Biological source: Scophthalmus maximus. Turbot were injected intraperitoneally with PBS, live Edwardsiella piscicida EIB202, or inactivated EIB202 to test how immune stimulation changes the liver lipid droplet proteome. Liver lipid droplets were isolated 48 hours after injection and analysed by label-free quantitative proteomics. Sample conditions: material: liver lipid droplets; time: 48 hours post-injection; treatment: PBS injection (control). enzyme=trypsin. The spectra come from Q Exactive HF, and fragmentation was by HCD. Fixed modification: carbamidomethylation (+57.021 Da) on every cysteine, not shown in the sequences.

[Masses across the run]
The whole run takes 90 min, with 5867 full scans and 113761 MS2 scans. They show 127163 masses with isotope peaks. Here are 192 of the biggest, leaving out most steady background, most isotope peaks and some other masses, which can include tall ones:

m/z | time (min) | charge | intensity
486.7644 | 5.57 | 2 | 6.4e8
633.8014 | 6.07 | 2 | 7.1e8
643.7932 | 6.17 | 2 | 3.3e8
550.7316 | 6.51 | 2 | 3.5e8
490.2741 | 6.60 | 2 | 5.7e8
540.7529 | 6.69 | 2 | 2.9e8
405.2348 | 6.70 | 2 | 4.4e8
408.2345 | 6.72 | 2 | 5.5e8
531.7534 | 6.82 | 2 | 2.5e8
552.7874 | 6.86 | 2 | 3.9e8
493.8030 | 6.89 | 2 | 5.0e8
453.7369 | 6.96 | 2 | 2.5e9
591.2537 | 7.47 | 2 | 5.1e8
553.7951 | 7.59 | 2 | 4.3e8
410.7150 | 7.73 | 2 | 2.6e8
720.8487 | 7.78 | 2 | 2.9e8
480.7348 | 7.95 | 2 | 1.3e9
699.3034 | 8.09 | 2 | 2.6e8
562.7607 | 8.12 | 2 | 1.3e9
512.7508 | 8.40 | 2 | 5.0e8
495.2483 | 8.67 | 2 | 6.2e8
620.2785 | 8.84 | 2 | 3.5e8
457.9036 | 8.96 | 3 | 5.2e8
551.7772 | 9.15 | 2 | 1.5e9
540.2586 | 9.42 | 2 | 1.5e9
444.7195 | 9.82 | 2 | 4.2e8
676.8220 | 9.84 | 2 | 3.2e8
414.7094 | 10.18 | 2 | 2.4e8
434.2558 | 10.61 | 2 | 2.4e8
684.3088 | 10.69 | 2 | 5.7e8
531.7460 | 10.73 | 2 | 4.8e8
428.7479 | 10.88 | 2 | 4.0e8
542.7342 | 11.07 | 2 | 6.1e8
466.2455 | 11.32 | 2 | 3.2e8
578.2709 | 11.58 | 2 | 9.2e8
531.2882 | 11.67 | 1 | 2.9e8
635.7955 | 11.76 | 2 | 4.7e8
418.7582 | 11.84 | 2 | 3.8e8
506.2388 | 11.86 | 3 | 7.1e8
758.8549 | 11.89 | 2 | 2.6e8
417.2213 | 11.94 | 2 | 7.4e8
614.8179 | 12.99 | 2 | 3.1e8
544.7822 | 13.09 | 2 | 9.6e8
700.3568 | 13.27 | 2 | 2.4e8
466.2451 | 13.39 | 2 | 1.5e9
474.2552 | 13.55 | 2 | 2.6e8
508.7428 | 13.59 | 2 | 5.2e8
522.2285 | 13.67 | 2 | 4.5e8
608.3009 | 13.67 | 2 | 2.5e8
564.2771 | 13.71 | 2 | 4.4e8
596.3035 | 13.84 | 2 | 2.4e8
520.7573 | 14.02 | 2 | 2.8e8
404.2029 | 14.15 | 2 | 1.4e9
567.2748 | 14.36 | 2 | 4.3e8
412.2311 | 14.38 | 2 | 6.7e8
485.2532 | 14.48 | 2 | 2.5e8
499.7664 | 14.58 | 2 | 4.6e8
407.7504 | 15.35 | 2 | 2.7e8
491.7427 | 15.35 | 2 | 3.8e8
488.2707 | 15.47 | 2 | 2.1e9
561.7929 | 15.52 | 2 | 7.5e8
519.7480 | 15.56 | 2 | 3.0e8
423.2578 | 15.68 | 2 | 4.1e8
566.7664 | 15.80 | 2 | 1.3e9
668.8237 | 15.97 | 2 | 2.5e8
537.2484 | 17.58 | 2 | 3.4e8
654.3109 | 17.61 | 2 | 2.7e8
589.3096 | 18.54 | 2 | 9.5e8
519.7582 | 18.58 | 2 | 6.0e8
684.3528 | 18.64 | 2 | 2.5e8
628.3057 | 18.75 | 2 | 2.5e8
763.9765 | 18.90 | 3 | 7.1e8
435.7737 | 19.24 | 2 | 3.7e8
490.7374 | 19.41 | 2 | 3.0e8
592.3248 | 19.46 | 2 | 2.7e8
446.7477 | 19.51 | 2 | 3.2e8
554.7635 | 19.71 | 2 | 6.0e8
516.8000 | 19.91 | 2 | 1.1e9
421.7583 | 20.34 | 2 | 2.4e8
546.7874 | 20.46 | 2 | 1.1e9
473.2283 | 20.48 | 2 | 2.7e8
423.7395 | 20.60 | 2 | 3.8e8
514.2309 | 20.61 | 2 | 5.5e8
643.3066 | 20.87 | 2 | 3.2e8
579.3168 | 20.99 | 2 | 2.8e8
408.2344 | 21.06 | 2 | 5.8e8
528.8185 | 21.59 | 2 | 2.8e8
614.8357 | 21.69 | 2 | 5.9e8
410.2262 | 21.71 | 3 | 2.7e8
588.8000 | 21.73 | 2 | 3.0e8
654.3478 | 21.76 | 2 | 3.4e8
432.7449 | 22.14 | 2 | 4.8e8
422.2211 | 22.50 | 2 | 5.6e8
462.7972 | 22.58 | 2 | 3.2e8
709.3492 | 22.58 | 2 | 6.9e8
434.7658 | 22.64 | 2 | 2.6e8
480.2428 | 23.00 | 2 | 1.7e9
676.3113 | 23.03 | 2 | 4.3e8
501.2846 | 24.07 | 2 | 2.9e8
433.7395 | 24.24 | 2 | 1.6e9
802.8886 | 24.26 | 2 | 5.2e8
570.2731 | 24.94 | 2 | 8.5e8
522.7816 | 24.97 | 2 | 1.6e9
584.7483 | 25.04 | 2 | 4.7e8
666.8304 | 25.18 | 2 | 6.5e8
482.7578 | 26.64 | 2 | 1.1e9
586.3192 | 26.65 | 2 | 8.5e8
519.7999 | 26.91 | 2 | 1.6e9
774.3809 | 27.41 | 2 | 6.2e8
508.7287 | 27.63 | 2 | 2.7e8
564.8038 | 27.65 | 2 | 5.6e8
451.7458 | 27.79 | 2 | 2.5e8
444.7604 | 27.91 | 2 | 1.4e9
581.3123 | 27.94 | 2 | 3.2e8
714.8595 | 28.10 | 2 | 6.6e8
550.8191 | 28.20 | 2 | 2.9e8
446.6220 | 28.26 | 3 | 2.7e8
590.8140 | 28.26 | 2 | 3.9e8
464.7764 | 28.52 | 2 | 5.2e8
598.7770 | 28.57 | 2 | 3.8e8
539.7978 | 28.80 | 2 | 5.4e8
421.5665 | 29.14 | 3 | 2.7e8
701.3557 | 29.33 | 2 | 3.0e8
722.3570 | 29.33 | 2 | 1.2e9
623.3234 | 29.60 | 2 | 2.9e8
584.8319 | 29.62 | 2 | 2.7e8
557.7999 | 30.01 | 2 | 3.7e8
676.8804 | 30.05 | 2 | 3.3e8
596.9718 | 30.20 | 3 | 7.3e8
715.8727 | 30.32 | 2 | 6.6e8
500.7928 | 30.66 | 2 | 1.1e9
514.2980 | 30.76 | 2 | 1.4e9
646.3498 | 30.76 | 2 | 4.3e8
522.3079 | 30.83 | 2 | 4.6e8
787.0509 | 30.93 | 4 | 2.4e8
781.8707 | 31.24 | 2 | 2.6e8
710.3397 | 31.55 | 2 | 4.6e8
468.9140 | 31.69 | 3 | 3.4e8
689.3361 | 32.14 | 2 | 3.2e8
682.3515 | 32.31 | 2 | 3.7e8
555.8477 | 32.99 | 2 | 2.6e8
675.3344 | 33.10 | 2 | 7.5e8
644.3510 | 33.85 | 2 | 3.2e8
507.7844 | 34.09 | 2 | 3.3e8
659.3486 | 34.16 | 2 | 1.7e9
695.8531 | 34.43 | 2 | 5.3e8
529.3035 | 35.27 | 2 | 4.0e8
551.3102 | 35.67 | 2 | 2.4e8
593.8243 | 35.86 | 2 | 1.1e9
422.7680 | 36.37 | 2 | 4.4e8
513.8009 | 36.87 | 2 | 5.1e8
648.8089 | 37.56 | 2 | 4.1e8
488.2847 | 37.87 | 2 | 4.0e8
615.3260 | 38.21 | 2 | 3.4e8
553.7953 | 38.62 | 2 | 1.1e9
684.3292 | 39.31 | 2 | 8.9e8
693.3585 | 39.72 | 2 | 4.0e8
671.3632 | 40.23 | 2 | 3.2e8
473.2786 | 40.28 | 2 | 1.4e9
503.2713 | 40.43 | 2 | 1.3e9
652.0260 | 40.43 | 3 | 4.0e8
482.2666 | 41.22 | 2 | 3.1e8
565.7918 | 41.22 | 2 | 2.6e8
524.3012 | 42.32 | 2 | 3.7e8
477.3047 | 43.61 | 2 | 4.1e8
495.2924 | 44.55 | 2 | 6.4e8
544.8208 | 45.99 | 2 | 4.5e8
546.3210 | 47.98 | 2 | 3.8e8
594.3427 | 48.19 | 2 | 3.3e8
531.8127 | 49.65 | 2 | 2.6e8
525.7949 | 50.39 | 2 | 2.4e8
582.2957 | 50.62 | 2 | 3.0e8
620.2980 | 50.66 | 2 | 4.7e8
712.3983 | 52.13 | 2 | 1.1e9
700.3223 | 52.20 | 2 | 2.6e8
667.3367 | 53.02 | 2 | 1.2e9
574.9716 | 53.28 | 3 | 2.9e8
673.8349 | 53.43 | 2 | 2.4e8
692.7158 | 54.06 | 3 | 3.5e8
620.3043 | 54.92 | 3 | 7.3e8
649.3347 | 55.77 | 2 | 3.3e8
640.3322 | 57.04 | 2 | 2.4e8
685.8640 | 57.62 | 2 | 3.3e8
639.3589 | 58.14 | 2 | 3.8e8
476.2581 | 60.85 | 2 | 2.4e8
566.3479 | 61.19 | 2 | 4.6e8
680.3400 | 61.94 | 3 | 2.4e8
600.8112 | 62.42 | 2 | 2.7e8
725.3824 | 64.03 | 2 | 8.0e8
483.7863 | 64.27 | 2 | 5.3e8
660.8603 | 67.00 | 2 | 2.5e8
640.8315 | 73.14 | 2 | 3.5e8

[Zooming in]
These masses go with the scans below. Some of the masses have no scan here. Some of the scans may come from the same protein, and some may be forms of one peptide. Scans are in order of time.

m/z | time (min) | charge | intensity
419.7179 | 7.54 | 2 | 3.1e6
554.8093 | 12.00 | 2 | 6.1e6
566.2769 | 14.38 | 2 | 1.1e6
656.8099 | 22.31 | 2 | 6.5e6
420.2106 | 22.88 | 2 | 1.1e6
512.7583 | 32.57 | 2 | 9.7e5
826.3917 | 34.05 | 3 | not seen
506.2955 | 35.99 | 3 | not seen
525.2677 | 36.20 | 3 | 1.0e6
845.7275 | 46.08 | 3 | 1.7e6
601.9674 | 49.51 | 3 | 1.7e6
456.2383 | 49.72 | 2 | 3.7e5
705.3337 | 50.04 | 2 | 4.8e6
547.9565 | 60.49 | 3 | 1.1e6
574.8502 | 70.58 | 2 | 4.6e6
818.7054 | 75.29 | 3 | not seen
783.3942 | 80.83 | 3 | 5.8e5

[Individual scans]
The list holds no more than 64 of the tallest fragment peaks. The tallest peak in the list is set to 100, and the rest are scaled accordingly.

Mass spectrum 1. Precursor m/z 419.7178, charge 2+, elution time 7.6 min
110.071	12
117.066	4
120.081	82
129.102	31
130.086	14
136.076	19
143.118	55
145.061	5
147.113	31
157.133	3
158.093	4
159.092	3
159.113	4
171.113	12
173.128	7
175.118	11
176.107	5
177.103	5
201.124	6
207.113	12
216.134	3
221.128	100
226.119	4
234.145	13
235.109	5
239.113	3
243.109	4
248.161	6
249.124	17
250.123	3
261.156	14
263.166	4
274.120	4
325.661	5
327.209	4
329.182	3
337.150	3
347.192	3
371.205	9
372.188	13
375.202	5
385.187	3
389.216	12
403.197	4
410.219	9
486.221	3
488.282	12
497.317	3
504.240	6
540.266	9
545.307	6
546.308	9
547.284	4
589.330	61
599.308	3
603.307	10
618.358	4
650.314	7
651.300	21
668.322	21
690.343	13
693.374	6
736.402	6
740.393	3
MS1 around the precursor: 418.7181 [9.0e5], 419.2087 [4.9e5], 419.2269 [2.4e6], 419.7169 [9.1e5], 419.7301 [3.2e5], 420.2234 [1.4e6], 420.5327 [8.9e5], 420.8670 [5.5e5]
Candidate sequences: not identified

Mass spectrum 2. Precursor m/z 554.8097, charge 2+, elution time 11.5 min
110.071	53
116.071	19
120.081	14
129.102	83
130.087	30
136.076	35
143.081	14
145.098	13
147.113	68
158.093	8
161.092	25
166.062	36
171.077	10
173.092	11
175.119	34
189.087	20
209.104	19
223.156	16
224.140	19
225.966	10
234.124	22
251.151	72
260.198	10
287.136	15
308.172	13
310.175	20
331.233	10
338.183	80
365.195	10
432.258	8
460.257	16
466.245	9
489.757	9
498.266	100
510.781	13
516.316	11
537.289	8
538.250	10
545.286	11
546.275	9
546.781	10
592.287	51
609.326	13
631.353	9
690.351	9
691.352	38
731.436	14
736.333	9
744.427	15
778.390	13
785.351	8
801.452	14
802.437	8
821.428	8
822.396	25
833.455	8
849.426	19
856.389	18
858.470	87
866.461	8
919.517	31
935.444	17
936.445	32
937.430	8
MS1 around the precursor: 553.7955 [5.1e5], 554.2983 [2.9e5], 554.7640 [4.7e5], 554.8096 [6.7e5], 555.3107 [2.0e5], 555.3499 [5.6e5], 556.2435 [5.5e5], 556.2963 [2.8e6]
Candidate sequences: {"IHNIDANALK": "confident"}
Source protein: Poly (ADP-ribose) polymerase family, member 12a (PARP12, A0A8D3AFH9)
Matched peaks: 498.266 y9²⁺, 858.470 y8, 129.102 y1-H2O, 251.151 b2, 147.113 y1, 110.071 imm(H), 130.087 y1-NH3, 849.426 b8, 223.156 a2, 744.427 y7, 778.390 b7, 516.316 y5, 365.195 b3, 260.198 y2, 331.233 y3, 489.757 y9-NH3²⁺, 631.353 y6, 821.428 a8
Probably mixed in: ATNMVCSAVR [z=2] - 173.092 b2, 175.119 y1, 287.136 b3, 432.258 y4, 592.287 y5, 822.396 y7, 936.445 y8

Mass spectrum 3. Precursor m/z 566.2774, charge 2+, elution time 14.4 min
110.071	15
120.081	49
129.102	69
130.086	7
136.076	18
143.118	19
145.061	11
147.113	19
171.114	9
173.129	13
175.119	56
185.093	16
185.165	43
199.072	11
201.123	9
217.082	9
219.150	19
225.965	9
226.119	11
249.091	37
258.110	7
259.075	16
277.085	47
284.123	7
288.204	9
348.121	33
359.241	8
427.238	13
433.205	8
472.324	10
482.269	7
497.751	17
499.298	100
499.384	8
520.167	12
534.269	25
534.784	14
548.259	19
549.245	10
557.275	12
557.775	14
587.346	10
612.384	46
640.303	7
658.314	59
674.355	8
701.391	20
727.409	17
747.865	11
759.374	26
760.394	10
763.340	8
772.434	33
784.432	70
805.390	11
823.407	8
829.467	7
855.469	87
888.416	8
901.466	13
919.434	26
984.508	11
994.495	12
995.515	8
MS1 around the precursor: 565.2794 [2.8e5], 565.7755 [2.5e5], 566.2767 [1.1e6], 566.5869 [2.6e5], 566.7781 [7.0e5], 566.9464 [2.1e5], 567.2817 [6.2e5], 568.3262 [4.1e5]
Candidate sequences: {"M[Oxidation]EAGDIPGAVR": "confident"}
Source protein: Peroxisomal targeting signal 1 receptor (SMAX5B_011828, A0A2U9AXH4)
Matched peaks: 499.298 y5, 855.469 y9, 784.432 y8, 175.119 y1, 277.085 b2, 612.384 y6, 249.091 a2, 348.121 b3, 143.118 internal AV-CO, 727.409 y7, 259.075 b2-H2O, 557.775 precursor-H2O²⁺ iso1, 557.275 precursor-H2O²⁺, 520.167 b5, 226.119 internal PGA, 984.508 y10, 171.114 internal AV, 482.269 y5-NH3, 284.123 b3-CH4SO, 258.110 internal EAG

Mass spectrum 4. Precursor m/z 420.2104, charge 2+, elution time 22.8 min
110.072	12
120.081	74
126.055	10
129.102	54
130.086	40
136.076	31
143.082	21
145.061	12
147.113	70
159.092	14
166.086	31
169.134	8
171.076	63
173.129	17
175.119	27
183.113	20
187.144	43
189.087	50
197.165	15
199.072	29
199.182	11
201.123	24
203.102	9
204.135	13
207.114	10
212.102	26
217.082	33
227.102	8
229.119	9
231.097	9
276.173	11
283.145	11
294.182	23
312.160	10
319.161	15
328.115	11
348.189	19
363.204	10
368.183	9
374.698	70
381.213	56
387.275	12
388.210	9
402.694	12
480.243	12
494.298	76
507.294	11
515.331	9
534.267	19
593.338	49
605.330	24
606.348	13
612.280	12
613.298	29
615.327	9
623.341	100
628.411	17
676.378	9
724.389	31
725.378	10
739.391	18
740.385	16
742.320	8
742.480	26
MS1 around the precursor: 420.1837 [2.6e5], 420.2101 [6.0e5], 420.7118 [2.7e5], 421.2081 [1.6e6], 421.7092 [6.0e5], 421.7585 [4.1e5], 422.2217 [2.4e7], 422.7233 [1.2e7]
Candidate sequences: unidentified

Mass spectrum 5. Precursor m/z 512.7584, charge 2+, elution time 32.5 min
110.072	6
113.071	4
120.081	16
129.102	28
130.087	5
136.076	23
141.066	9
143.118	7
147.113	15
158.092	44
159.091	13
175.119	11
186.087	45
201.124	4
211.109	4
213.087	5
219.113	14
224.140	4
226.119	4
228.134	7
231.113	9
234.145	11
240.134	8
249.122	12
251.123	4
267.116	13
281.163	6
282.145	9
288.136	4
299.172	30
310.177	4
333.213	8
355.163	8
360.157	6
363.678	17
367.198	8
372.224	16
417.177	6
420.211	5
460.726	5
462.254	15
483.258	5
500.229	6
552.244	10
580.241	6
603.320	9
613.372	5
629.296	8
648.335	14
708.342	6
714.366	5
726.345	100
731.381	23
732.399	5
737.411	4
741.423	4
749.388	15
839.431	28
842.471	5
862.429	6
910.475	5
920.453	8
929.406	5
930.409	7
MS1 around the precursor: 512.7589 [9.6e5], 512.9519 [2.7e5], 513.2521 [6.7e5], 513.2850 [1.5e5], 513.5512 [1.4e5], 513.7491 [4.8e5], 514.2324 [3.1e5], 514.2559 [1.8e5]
Candidate sequences: {"NALPDFGYK": "confident"}
Source protein: Poly (ADP-ribose) polymerase family, member 12a (PARP12, A0A8D3AFH9)
Matched peaks: 726.345 y6, 186.087 b2, 158.092 a2, 299.172 b3, 839.431 y7, 129.102 y1-H2O, 136.076 imm(Y), 363.678 y6²⁺, 120.081 imm(F), 147.113 y1, 249.122 y4-NH3²⁺, 282.145 b3-NH3, 629.296 y5, 355.163 y6-NH3²⁺, 367.198 y3, 708.342 y6-H2O, 417.177 internal PDFG, 360.157 internal PDF, 281.163 b3-H2O, 580.241 internal PDFGY, 130.087 y1-NH3, 213.087 internal PD, 910.475 y8, 310.177 y2

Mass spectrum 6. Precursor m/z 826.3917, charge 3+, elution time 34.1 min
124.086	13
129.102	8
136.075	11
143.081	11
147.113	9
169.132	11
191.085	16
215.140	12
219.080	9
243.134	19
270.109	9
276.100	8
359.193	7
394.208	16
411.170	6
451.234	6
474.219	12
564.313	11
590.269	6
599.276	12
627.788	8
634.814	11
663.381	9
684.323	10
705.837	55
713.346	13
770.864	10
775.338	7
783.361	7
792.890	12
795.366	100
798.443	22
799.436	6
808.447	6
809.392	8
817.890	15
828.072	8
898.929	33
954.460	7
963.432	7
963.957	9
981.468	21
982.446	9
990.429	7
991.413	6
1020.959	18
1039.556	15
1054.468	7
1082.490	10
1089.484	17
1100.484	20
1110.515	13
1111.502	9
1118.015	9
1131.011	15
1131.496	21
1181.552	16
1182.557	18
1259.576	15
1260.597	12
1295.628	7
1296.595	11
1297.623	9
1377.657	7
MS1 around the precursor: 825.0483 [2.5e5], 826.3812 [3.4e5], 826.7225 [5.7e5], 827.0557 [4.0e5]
Candidate sequences: {"LESPSSHTSSSPVAESVPSYWDK": "fairly confident"}
Source protein: Poly (ADP-ribose) polymerase family, member 12a (PARP12, A0A8D3AFH9)
Matched peaks: 795.366 y6, 981.468 y8, 1100.484 b11, 243.134 b2, 1182.557 y22²⁺, 1181.552 y10, 1110.515 y9, 215.140 a2, 599.276 b12²⁺, 136.075 imm(Y), 1296.595 b13, 684.323 b14²⁺, 1082.490 b11-H2O, 982.446 y18²⁺, 147.113 y1, 1118.015 y21²⁺, 129.102 y1-H2O, 783.361 b16-H2O²⁺, 1377.657 y12, 590.269 b12-H2O²⁺

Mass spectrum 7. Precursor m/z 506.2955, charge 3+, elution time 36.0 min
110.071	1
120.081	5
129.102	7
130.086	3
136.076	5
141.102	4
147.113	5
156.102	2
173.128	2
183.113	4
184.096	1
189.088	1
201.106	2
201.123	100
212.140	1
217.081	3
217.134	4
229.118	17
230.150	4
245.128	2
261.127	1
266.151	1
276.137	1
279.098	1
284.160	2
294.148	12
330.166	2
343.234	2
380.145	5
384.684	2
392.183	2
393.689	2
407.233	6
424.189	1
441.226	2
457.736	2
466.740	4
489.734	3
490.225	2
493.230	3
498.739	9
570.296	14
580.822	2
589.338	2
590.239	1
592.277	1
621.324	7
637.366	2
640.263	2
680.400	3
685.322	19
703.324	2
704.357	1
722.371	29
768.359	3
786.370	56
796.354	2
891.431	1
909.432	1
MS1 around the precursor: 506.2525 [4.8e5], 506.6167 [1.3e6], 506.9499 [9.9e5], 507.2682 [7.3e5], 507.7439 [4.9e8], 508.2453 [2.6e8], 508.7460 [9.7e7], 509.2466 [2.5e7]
Candidate sequences: no confident match

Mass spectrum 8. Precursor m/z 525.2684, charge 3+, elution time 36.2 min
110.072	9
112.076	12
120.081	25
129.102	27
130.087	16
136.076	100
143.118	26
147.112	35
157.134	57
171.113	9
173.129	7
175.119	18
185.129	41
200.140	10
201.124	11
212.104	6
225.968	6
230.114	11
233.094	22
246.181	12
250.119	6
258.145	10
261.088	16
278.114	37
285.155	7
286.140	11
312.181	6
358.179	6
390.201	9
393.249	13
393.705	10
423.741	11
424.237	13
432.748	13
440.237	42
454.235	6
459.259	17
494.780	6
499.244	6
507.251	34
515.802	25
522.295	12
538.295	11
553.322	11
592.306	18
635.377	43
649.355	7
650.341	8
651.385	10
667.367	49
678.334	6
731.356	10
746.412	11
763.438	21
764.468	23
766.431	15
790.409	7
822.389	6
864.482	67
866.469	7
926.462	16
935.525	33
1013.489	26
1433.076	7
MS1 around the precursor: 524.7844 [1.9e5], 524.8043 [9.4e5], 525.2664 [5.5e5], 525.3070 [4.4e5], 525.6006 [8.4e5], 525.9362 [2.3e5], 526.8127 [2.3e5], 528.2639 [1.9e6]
Candidate sequences: {"YNLGISCVNLGAHR": "confident"}
Source protein: Peroxisomal targeting signal 1 receptor (SMAX5B_011828, A0A2U9AXH4)
Matched peaks: 136.076 imm(Y), 667.367 y6, 440.237 y4, 278.114 b2, 507.251 y9²⁺, 1013.489 y9, 175.119 y1, 592.306 y11²⁺, 926.462 y8, 261.088 b2-NH3, 766.431 y7, 553.322 y5, 258.145 internal GIS, 110.072 imm(H), 650.341 y6-NH3, 285.155 internal NLG, 250.119 a2, 312.181 y2
Probably mixed in: LATQLEFVK [z=2] - 147.112 y1, 185.129 b2, 246.181 y2, 393.249 y3, 522.295 y4, 635.377 y5, 763.438 y6, 864.482 y7, 935.525 y8

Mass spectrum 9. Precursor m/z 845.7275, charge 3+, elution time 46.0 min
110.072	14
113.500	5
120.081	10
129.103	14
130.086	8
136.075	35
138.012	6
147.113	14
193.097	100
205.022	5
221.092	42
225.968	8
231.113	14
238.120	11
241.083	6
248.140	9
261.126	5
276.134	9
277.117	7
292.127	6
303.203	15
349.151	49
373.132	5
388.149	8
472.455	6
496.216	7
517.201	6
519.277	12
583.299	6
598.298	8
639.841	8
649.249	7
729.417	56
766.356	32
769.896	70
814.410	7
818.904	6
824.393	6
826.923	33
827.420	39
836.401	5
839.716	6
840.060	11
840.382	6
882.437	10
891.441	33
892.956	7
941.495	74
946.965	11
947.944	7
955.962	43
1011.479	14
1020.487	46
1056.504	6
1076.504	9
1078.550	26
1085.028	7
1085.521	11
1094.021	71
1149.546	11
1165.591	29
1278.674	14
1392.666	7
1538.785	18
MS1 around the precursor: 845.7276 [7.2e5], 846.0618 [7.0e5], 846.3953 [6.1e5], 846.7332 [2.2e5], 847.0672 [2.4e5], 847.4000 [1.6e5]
Candidate sequences: {"GYQFEEENPYLSHPDPLSEGVK": "confident"}
Source protein: Peroxisomal targeting signal 1 receptor (SMAX5B_011828, A0A2U9AXH4)
Matched peaks: 193.097 a2, 941.495 y9, 1094.021 y19²⁺, 769.896 y14²⁺, 729.417 y7, 349.151 b3, 1020.487 y18²⁺, 955.962 y17²⁺, 221.092 b2, 827.420 y8-NH3, 136.075 imm(Y), 826.923 y15²⁺, 891.441 y16²⁺, 1165.591 y11, 1078.550 y10, 1538.785 y14, 303.203 y3, 1278.674 y12, 129.103 y1-H2O, 1011.479 y18-H2O²⁺, 147.113 y1, 110.072 imm(H), 519.277 y5, 1085.521 y19-H2O²⁺ iso1, 946.965 y17-H2O²⁺, 1149.546 y20-NH3²⁺, 840.060 precursor-NH3³⁺, 882.437 y16-H2O²⁺, 120.081 imm(F), 248.140 internal QF-CO, 276.134 internal QF, 639.841 y12²⁺, 598.298 internal PYLSH, 130.086 y1-NH3, 277.117 internal FE, 1085.028 y19-H2O²⁺, 496.216 b4, 839.716 precursor-H2O³⁺, 583.299 y11²⁺, 292.127 internal YQ, 261.126 internal PY

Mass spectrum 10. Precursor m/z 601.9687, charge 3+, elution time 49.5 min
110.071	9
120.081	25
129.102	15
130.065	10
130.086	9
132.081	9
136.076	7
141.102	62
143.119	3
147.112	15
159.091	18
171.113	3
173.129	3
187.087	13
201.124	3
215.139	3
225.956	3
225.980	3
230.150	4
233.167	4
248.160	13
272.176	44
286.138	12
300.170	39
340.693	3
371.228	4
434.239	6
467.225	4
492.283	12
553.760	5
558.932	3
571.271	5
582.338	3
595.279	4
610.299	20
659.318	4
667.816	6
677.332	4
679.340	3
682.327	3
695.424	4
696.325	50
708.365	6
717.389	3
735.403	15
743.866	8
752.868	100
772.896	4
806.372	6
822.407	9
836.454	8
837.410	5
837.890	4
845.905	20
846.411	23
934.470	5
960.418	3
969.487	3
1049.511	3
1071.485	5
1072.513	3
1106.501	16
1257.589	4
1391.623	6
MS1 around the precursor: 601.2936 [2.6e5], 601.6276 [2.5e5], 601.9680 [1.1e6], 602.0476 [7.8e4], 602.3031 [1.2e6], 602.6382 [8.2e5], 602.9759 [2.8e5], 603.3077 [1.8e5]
Candidate sequences: {"LWLGDLGDKENEWTK": "confident"}
Source protein: Peroxisomal targeting signal 1 receptor (SMAX5B_011828, A0A2U9AXH4)
Matched peaks: 752.868 y13²⁺, 696.325 y12²⁺, 272.176 a2, 300.170 b2, 846.411 y14²⁺ iso1, 610.299 y10²⁺, 845.905 y14²⁺, 159.091 imm(W), 1106.501 y9, 129.102 y1-H2O, 147.112 y1, 248.160 y2, 286.138 internal LGD, 130.086 y1-NH3, 743.866 y13-H2O²⁺, 806.372 y6, 434.239 y3, 667.816 y11²⁺, 1391.623 y12, 934.470 y7, 553.760 y9²⁺, 677.332 y5, 230.150 y2-H2O, 659.318 y5-H2O, 171.113 internal LG, 143.119 internal LG-CO

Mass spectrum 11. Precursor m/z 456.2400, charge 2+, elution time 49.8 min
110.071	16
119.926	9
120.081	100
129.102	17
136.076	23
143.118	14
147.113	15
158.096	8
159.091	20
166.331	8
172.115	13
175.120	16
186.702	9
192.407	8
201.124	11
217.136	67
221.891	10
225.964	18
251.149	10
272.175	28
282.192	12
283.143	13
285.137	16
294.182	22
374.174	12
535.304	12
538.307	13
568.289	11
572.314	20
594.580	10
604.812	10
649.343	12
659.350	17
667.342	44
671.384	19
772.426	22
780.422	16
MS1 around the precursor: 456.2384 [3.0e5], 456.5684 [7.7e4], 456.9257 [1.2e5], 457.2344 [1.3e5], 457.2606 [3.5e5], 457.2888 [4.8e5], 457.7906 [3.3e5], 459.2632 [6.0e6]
Candidate sequences: {"MIEMLFK": "confident"}
Source protein: Poly (ADP-ribose) polymerase family, member 12a (PARP12, A0A8D3AFH9)
Matched peaks: 120.081 imm(F), 217.136 a2, 667.342 y5, 294.182 y2, 129.102 y1-H2O, 780.422 y6, 147.113 y1, 538.307 y4, 374.174 b3, 649.343 y5-H2O

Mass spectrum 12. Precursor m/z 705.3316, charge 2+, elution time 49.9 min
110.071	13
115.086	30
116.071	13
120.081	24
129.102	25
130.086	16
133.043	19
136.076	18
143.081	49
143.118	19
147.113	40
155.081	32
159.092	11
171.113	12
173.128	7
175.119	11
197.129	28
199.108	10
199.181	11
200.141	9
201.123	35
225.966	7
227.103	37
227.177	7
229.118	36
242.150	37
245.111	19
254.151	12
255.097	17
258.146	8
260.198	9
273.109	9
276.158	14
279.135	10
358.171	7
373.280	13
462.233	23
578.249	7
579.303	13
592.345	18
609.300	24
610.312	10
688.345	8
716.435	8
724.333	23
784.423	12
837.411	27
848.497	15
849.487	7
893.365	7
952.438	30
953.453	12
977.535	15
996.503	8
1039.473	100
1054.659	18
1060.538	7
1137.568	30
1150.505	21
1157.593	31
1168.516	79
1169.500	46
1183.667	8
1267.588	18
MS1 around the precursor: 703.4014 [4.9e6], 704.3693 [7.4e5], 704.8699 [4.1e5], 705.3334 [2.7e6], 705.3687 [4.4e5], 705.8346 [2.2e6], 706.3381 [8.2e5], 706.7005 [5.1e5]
Candidate sequences: {"AAVESDLDFWEK": "confident"}
Source protein: Peroxisomal targeting signal 1 receptor (SMAX5B_011828, A0A2U9AXH4)
Matched peaks: 1039.473 y8, 1168.516 y9, 143.081 b2, 147.113 y1, 242.150 b3, 229.118 internal VE, 201.123 internal VE-CO, 952.438 y7, 115.086 a2, 837.411 y6, 129.102 y1-H2O, 120.081 imm(F), 609.300 y4, 462.233 y3, 724.333 y5, 1150.505 y9-H2O, 143.118 internal AV-CO, 1267.588 y10, 130.086 y1-NH3, 276.158 y2, 171.113 internal AV, 159.092 imm(W), 258.146 y2-H2O

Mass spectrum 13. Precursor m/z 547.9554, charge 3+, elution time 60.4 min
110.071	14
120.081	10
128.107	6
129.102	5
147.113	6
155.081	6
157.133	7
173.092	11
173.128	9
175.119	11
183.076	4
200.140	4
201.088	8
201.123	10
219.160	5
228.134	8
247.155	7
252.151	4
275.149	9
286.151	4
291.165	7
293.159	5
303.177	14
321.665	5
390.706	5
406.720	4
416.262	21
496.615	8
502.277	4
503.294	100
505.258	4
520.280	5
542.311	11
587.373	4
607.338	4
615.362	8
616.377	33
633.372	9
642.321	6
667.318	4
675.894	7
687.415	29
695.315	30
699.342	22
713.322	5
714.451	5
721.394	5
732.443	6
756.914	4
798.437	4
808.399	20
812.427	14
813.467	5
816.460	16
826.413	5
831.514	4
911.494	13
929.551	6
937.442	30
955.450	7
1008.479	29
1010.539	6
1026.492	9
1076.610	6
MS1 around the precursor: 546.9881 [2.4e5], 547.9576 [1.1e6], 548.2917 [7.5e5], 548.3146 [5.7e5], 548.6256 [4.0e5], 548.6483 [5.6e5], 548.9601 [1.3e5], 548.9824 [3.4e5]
Candidate sequences: {"EAVEHFLEALSLQR": "fairly confident"}
Source protein: Peroxisomal targeting signal 1 receptor (SMAX5B_011828, A0A2U9AXH4)
Matched peaks: 503.294 y4, 616.377 y5, 695.315 b6-H2O, 937.442 b8-H2O, 1008.479 b9-H2O, 687.415 y6, 416.262 y3, 808.399 b7-H2O, 816.460 y7, 110.071 imm(H), 303.177 y2, 175.119 y1, 173.092 a2, 201.123 internal LS, 120.081 imm(F), 173.128 internal LS-CO, 1026.492 b9, 201.088 b2, 955.450 b8, 1076.610 y9, 929.551 y8, 826.413 b7, 713.322 b6, 721.394 y12²⁺, 607.338 y10²⁺, 252.151 y4²⁺, 286.151 y2-NH3, 756.914 y13²⁺, 183.076 b2-H2O

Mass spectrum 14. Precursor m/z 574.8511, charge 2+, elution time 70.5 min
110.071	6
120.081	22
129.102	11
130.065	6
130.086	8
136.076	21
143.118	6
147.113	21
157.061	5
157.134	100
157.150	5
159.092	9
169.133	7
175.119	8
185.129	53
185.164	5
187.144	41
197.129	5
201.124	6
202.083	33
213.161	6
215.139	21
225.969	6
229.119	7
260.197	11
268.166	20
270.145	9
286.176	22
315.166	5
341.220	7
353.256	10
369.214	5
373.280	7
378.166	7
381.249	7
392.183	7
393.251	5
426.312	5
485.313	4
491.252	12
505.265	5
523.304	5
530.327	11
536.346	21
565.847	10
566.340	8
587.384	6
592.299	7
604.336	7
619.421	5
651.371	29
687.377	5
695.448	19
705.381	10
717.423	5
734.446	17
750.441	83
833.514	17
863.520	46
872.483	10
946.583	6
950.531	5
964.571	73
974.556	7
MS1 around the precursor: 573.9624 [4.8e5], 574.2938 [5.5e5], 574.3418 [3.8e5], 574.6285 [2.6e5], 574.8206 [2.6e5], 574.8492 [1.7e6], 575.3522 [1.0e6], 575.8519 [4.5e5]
Candidate sequences: {"ALTLVDYLIK": "confident"}
Source protein: Epsin 3a (epn3a, A0A8D2ZHX4)
Matched peaks: 157.134 a2, 750.441 y6, 964.571 y8, 185.129 b2, 863.520 y7, 187.144 internal LT-CO, 651.371 y5, 286.176 b3, 147.113 y1, 536.346 y4, 136.076 imm(Y), 215.139 internal LT, 268.166 b3-H2O, 491.252 internal LVDY, 129.102 y1-H2O, 530.327 y9-H2O²⁺, 260.197 y2, 565.847 precursor-H2O²⁺, 130.086 y1-NH3, 566.340 precursor-NH3²⁺, 373.280 y3, 381.249 b4-H2O, 378.166 internal VDY, 392.183 internal DYL, 213.161 internal LV, 197.129 internal LT-H2O, 505.265 internal DYLI, 185.164 internal LV-CO

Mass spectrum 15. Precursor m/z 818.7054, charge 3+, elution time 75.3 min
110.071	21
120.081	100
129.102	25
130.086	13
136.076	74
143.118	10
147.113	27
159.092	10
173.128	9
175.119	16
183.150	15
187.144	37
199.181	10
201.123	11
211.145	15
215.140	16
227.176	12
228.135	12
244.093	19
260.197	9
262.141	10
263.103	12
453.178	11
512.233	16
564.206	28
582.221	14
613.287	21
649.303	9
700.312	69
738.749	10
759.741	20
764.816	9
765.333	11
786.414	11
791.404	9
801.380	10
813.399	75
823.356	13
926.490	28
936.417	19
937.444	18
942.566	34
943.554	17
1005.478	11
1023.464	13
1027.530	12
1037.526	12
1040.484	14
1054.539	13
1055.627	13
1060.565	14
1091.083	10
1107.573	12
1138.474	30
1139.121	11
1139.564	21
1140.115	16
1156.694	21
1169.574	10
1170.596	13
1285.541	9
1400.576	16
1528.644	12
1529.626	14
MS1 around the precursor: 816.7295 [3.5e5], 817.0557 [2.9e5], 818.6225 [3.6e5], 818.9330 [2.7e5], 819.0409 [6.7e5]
Candidate sequences: {"DAESHPWLSDFDQLLSTSYDK": "confident"}
Source protein: Peroxisomal targeting signal 1 receptor (SMAX5B_011828, A0A2U9AXH4)
Matched peaks: 120.081 imm(F), 813.399 y7, 136.076 imm(Y), 700.312 y6, 1138.474 b10, 926.490 y8, 147.113 y1, 129.102 y1-H2O, 613.287 y5, 110.071 imm(H), 936.417 b8, 244.093 internal DQ, 512.233 y4, 1400.576 b12, 130.086 y1-NH3, 1023.464 b9, 1054.539 y9, 227.176 internal LL, 263.103 internal DF, 1037.526 y9-NH3, 1528.644 b13, 201.123 internal LS, 1169.574 y10, 159.092 imm(W), 199.181 internal LL-CO, 262.141 y2, 173.128 internal LS-CO, 764.816 b13²⁺, 1285.541 b11

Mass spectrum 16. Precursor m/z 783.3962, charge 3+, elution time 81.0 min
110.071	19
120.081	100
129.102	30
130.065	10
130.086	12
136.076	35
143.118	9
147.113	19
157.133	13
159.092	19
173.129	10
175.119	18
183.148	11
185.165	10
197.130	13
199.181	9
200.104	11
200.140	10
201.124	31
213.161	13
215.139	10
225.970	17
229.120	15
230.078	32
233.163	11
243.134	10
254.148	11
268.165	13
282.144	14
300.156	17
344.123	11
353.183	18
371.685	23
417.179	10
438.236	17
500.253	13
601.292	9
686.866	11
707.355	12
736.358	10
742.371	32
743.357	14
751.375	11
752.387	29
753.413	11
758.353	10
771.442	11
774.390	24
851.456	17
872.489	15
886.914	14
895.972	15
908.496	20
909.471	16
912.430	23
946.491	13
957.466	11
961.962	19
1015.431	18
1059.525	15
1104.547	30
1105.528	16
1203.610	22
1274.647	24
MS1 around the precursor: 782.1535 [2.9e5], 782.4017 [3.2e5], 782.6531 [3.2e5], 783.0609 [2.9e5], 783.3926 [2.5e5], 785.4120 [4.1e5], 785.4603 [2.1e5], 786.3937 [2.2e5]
Candidate sequences: {"NDNLTALM[Oxidation]ALAVSFTNETLHR as its M+1 isotope": "fairly confident"}
Source protein: Peroxisomal targeting signal 1 receptor (SMAX5B_011828, A0A2U9AXH4)
Matched peaks: 120.081 imm(F), 742.371 b7, 230.078 b2, 1104.547 y9, 1274.647 y11, 1203.610 y10, 110.071 imm(H), 175.119 y1, 500.253 y8-H2O²⁺, 344.123 b3, 751.375 y6-H2O

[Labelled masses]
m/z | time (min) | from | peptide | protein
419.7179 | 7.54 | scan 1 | not assigned | -
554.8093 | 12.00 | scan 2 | IHNIDANALK | PARP12
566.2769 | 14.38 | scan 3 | M[Oxidation]EAGDIPGAVR | Peroxisomal targeting signal 1 receptor (A0A2U9AXH4)
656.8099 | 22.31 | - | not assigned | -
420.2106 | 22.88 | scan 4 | not assigned | -
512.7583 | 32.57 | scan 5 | NALPDFGYK | PARP12
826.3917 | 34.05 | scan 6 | LESPSSHTSSSPVAESVPSYWDK | PARP12
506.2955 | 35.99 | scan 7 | not assigned | -
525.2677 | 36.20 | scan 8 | YNLGISCVNLGAHR | Peroxisomal targeting signal 1 receptor (A0A2U9AXH4)
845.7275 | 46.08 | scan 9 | GYQFEEENPYLSHPDPLSEGVK | Peroxisomal targeting signal 1 receptor (A0A2U9AXH4)
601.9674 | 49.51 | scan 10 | LWLGDLGDKENEWTK | Peroxisomal targeting signal 1 receptor (A0A2U9AXH4)
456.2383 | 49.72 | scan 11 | MIEMLFK | PARP12
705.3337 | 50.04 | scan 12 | AAVESDLDFWEK | Peroxisomal targeting signal 1 receptor (A0A2U9AXH4)
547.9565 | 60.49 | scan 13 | EAVEHFLEALSLQR | Peroxisomal targeting signal 1 receptor (A0A2U9AXH4)
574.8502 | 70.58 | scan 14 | ALTLVDYLIK | epn3a
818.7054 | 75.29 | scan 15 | DAESHPWLSDFDQLLSTSYDK | Peroxisomal targeting signal 1 receptor (A0A2U9AXH4)
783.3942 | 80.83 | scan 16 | NDNLTALM[Oxidation]ALAVSFTNETLHR as its M+1 isotope | Peroxisomal targeting signal 1 receptor (A0A2U9AXH4)

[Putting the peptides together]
- Scans 2, 5, 6 and 11: 4 peptides of Poly (ADP-ribose) polymerase family, member 12a (PARP12, A0A8D3AFH9). These scans cover residues 199-208, 491-522 and 535-541 of its 701 residues.
- Scans 3, 8, 9, 10, 12, 13, 15 and 16: 8 peptides of Peroxisomal targeting signal 1 receptor (SMAX5B_011828, A0A2U9AXH4). These scans cover residues 156-170, 302-313, 325-367, 369-379, 423-443 and 586-613 of its 1057 residues.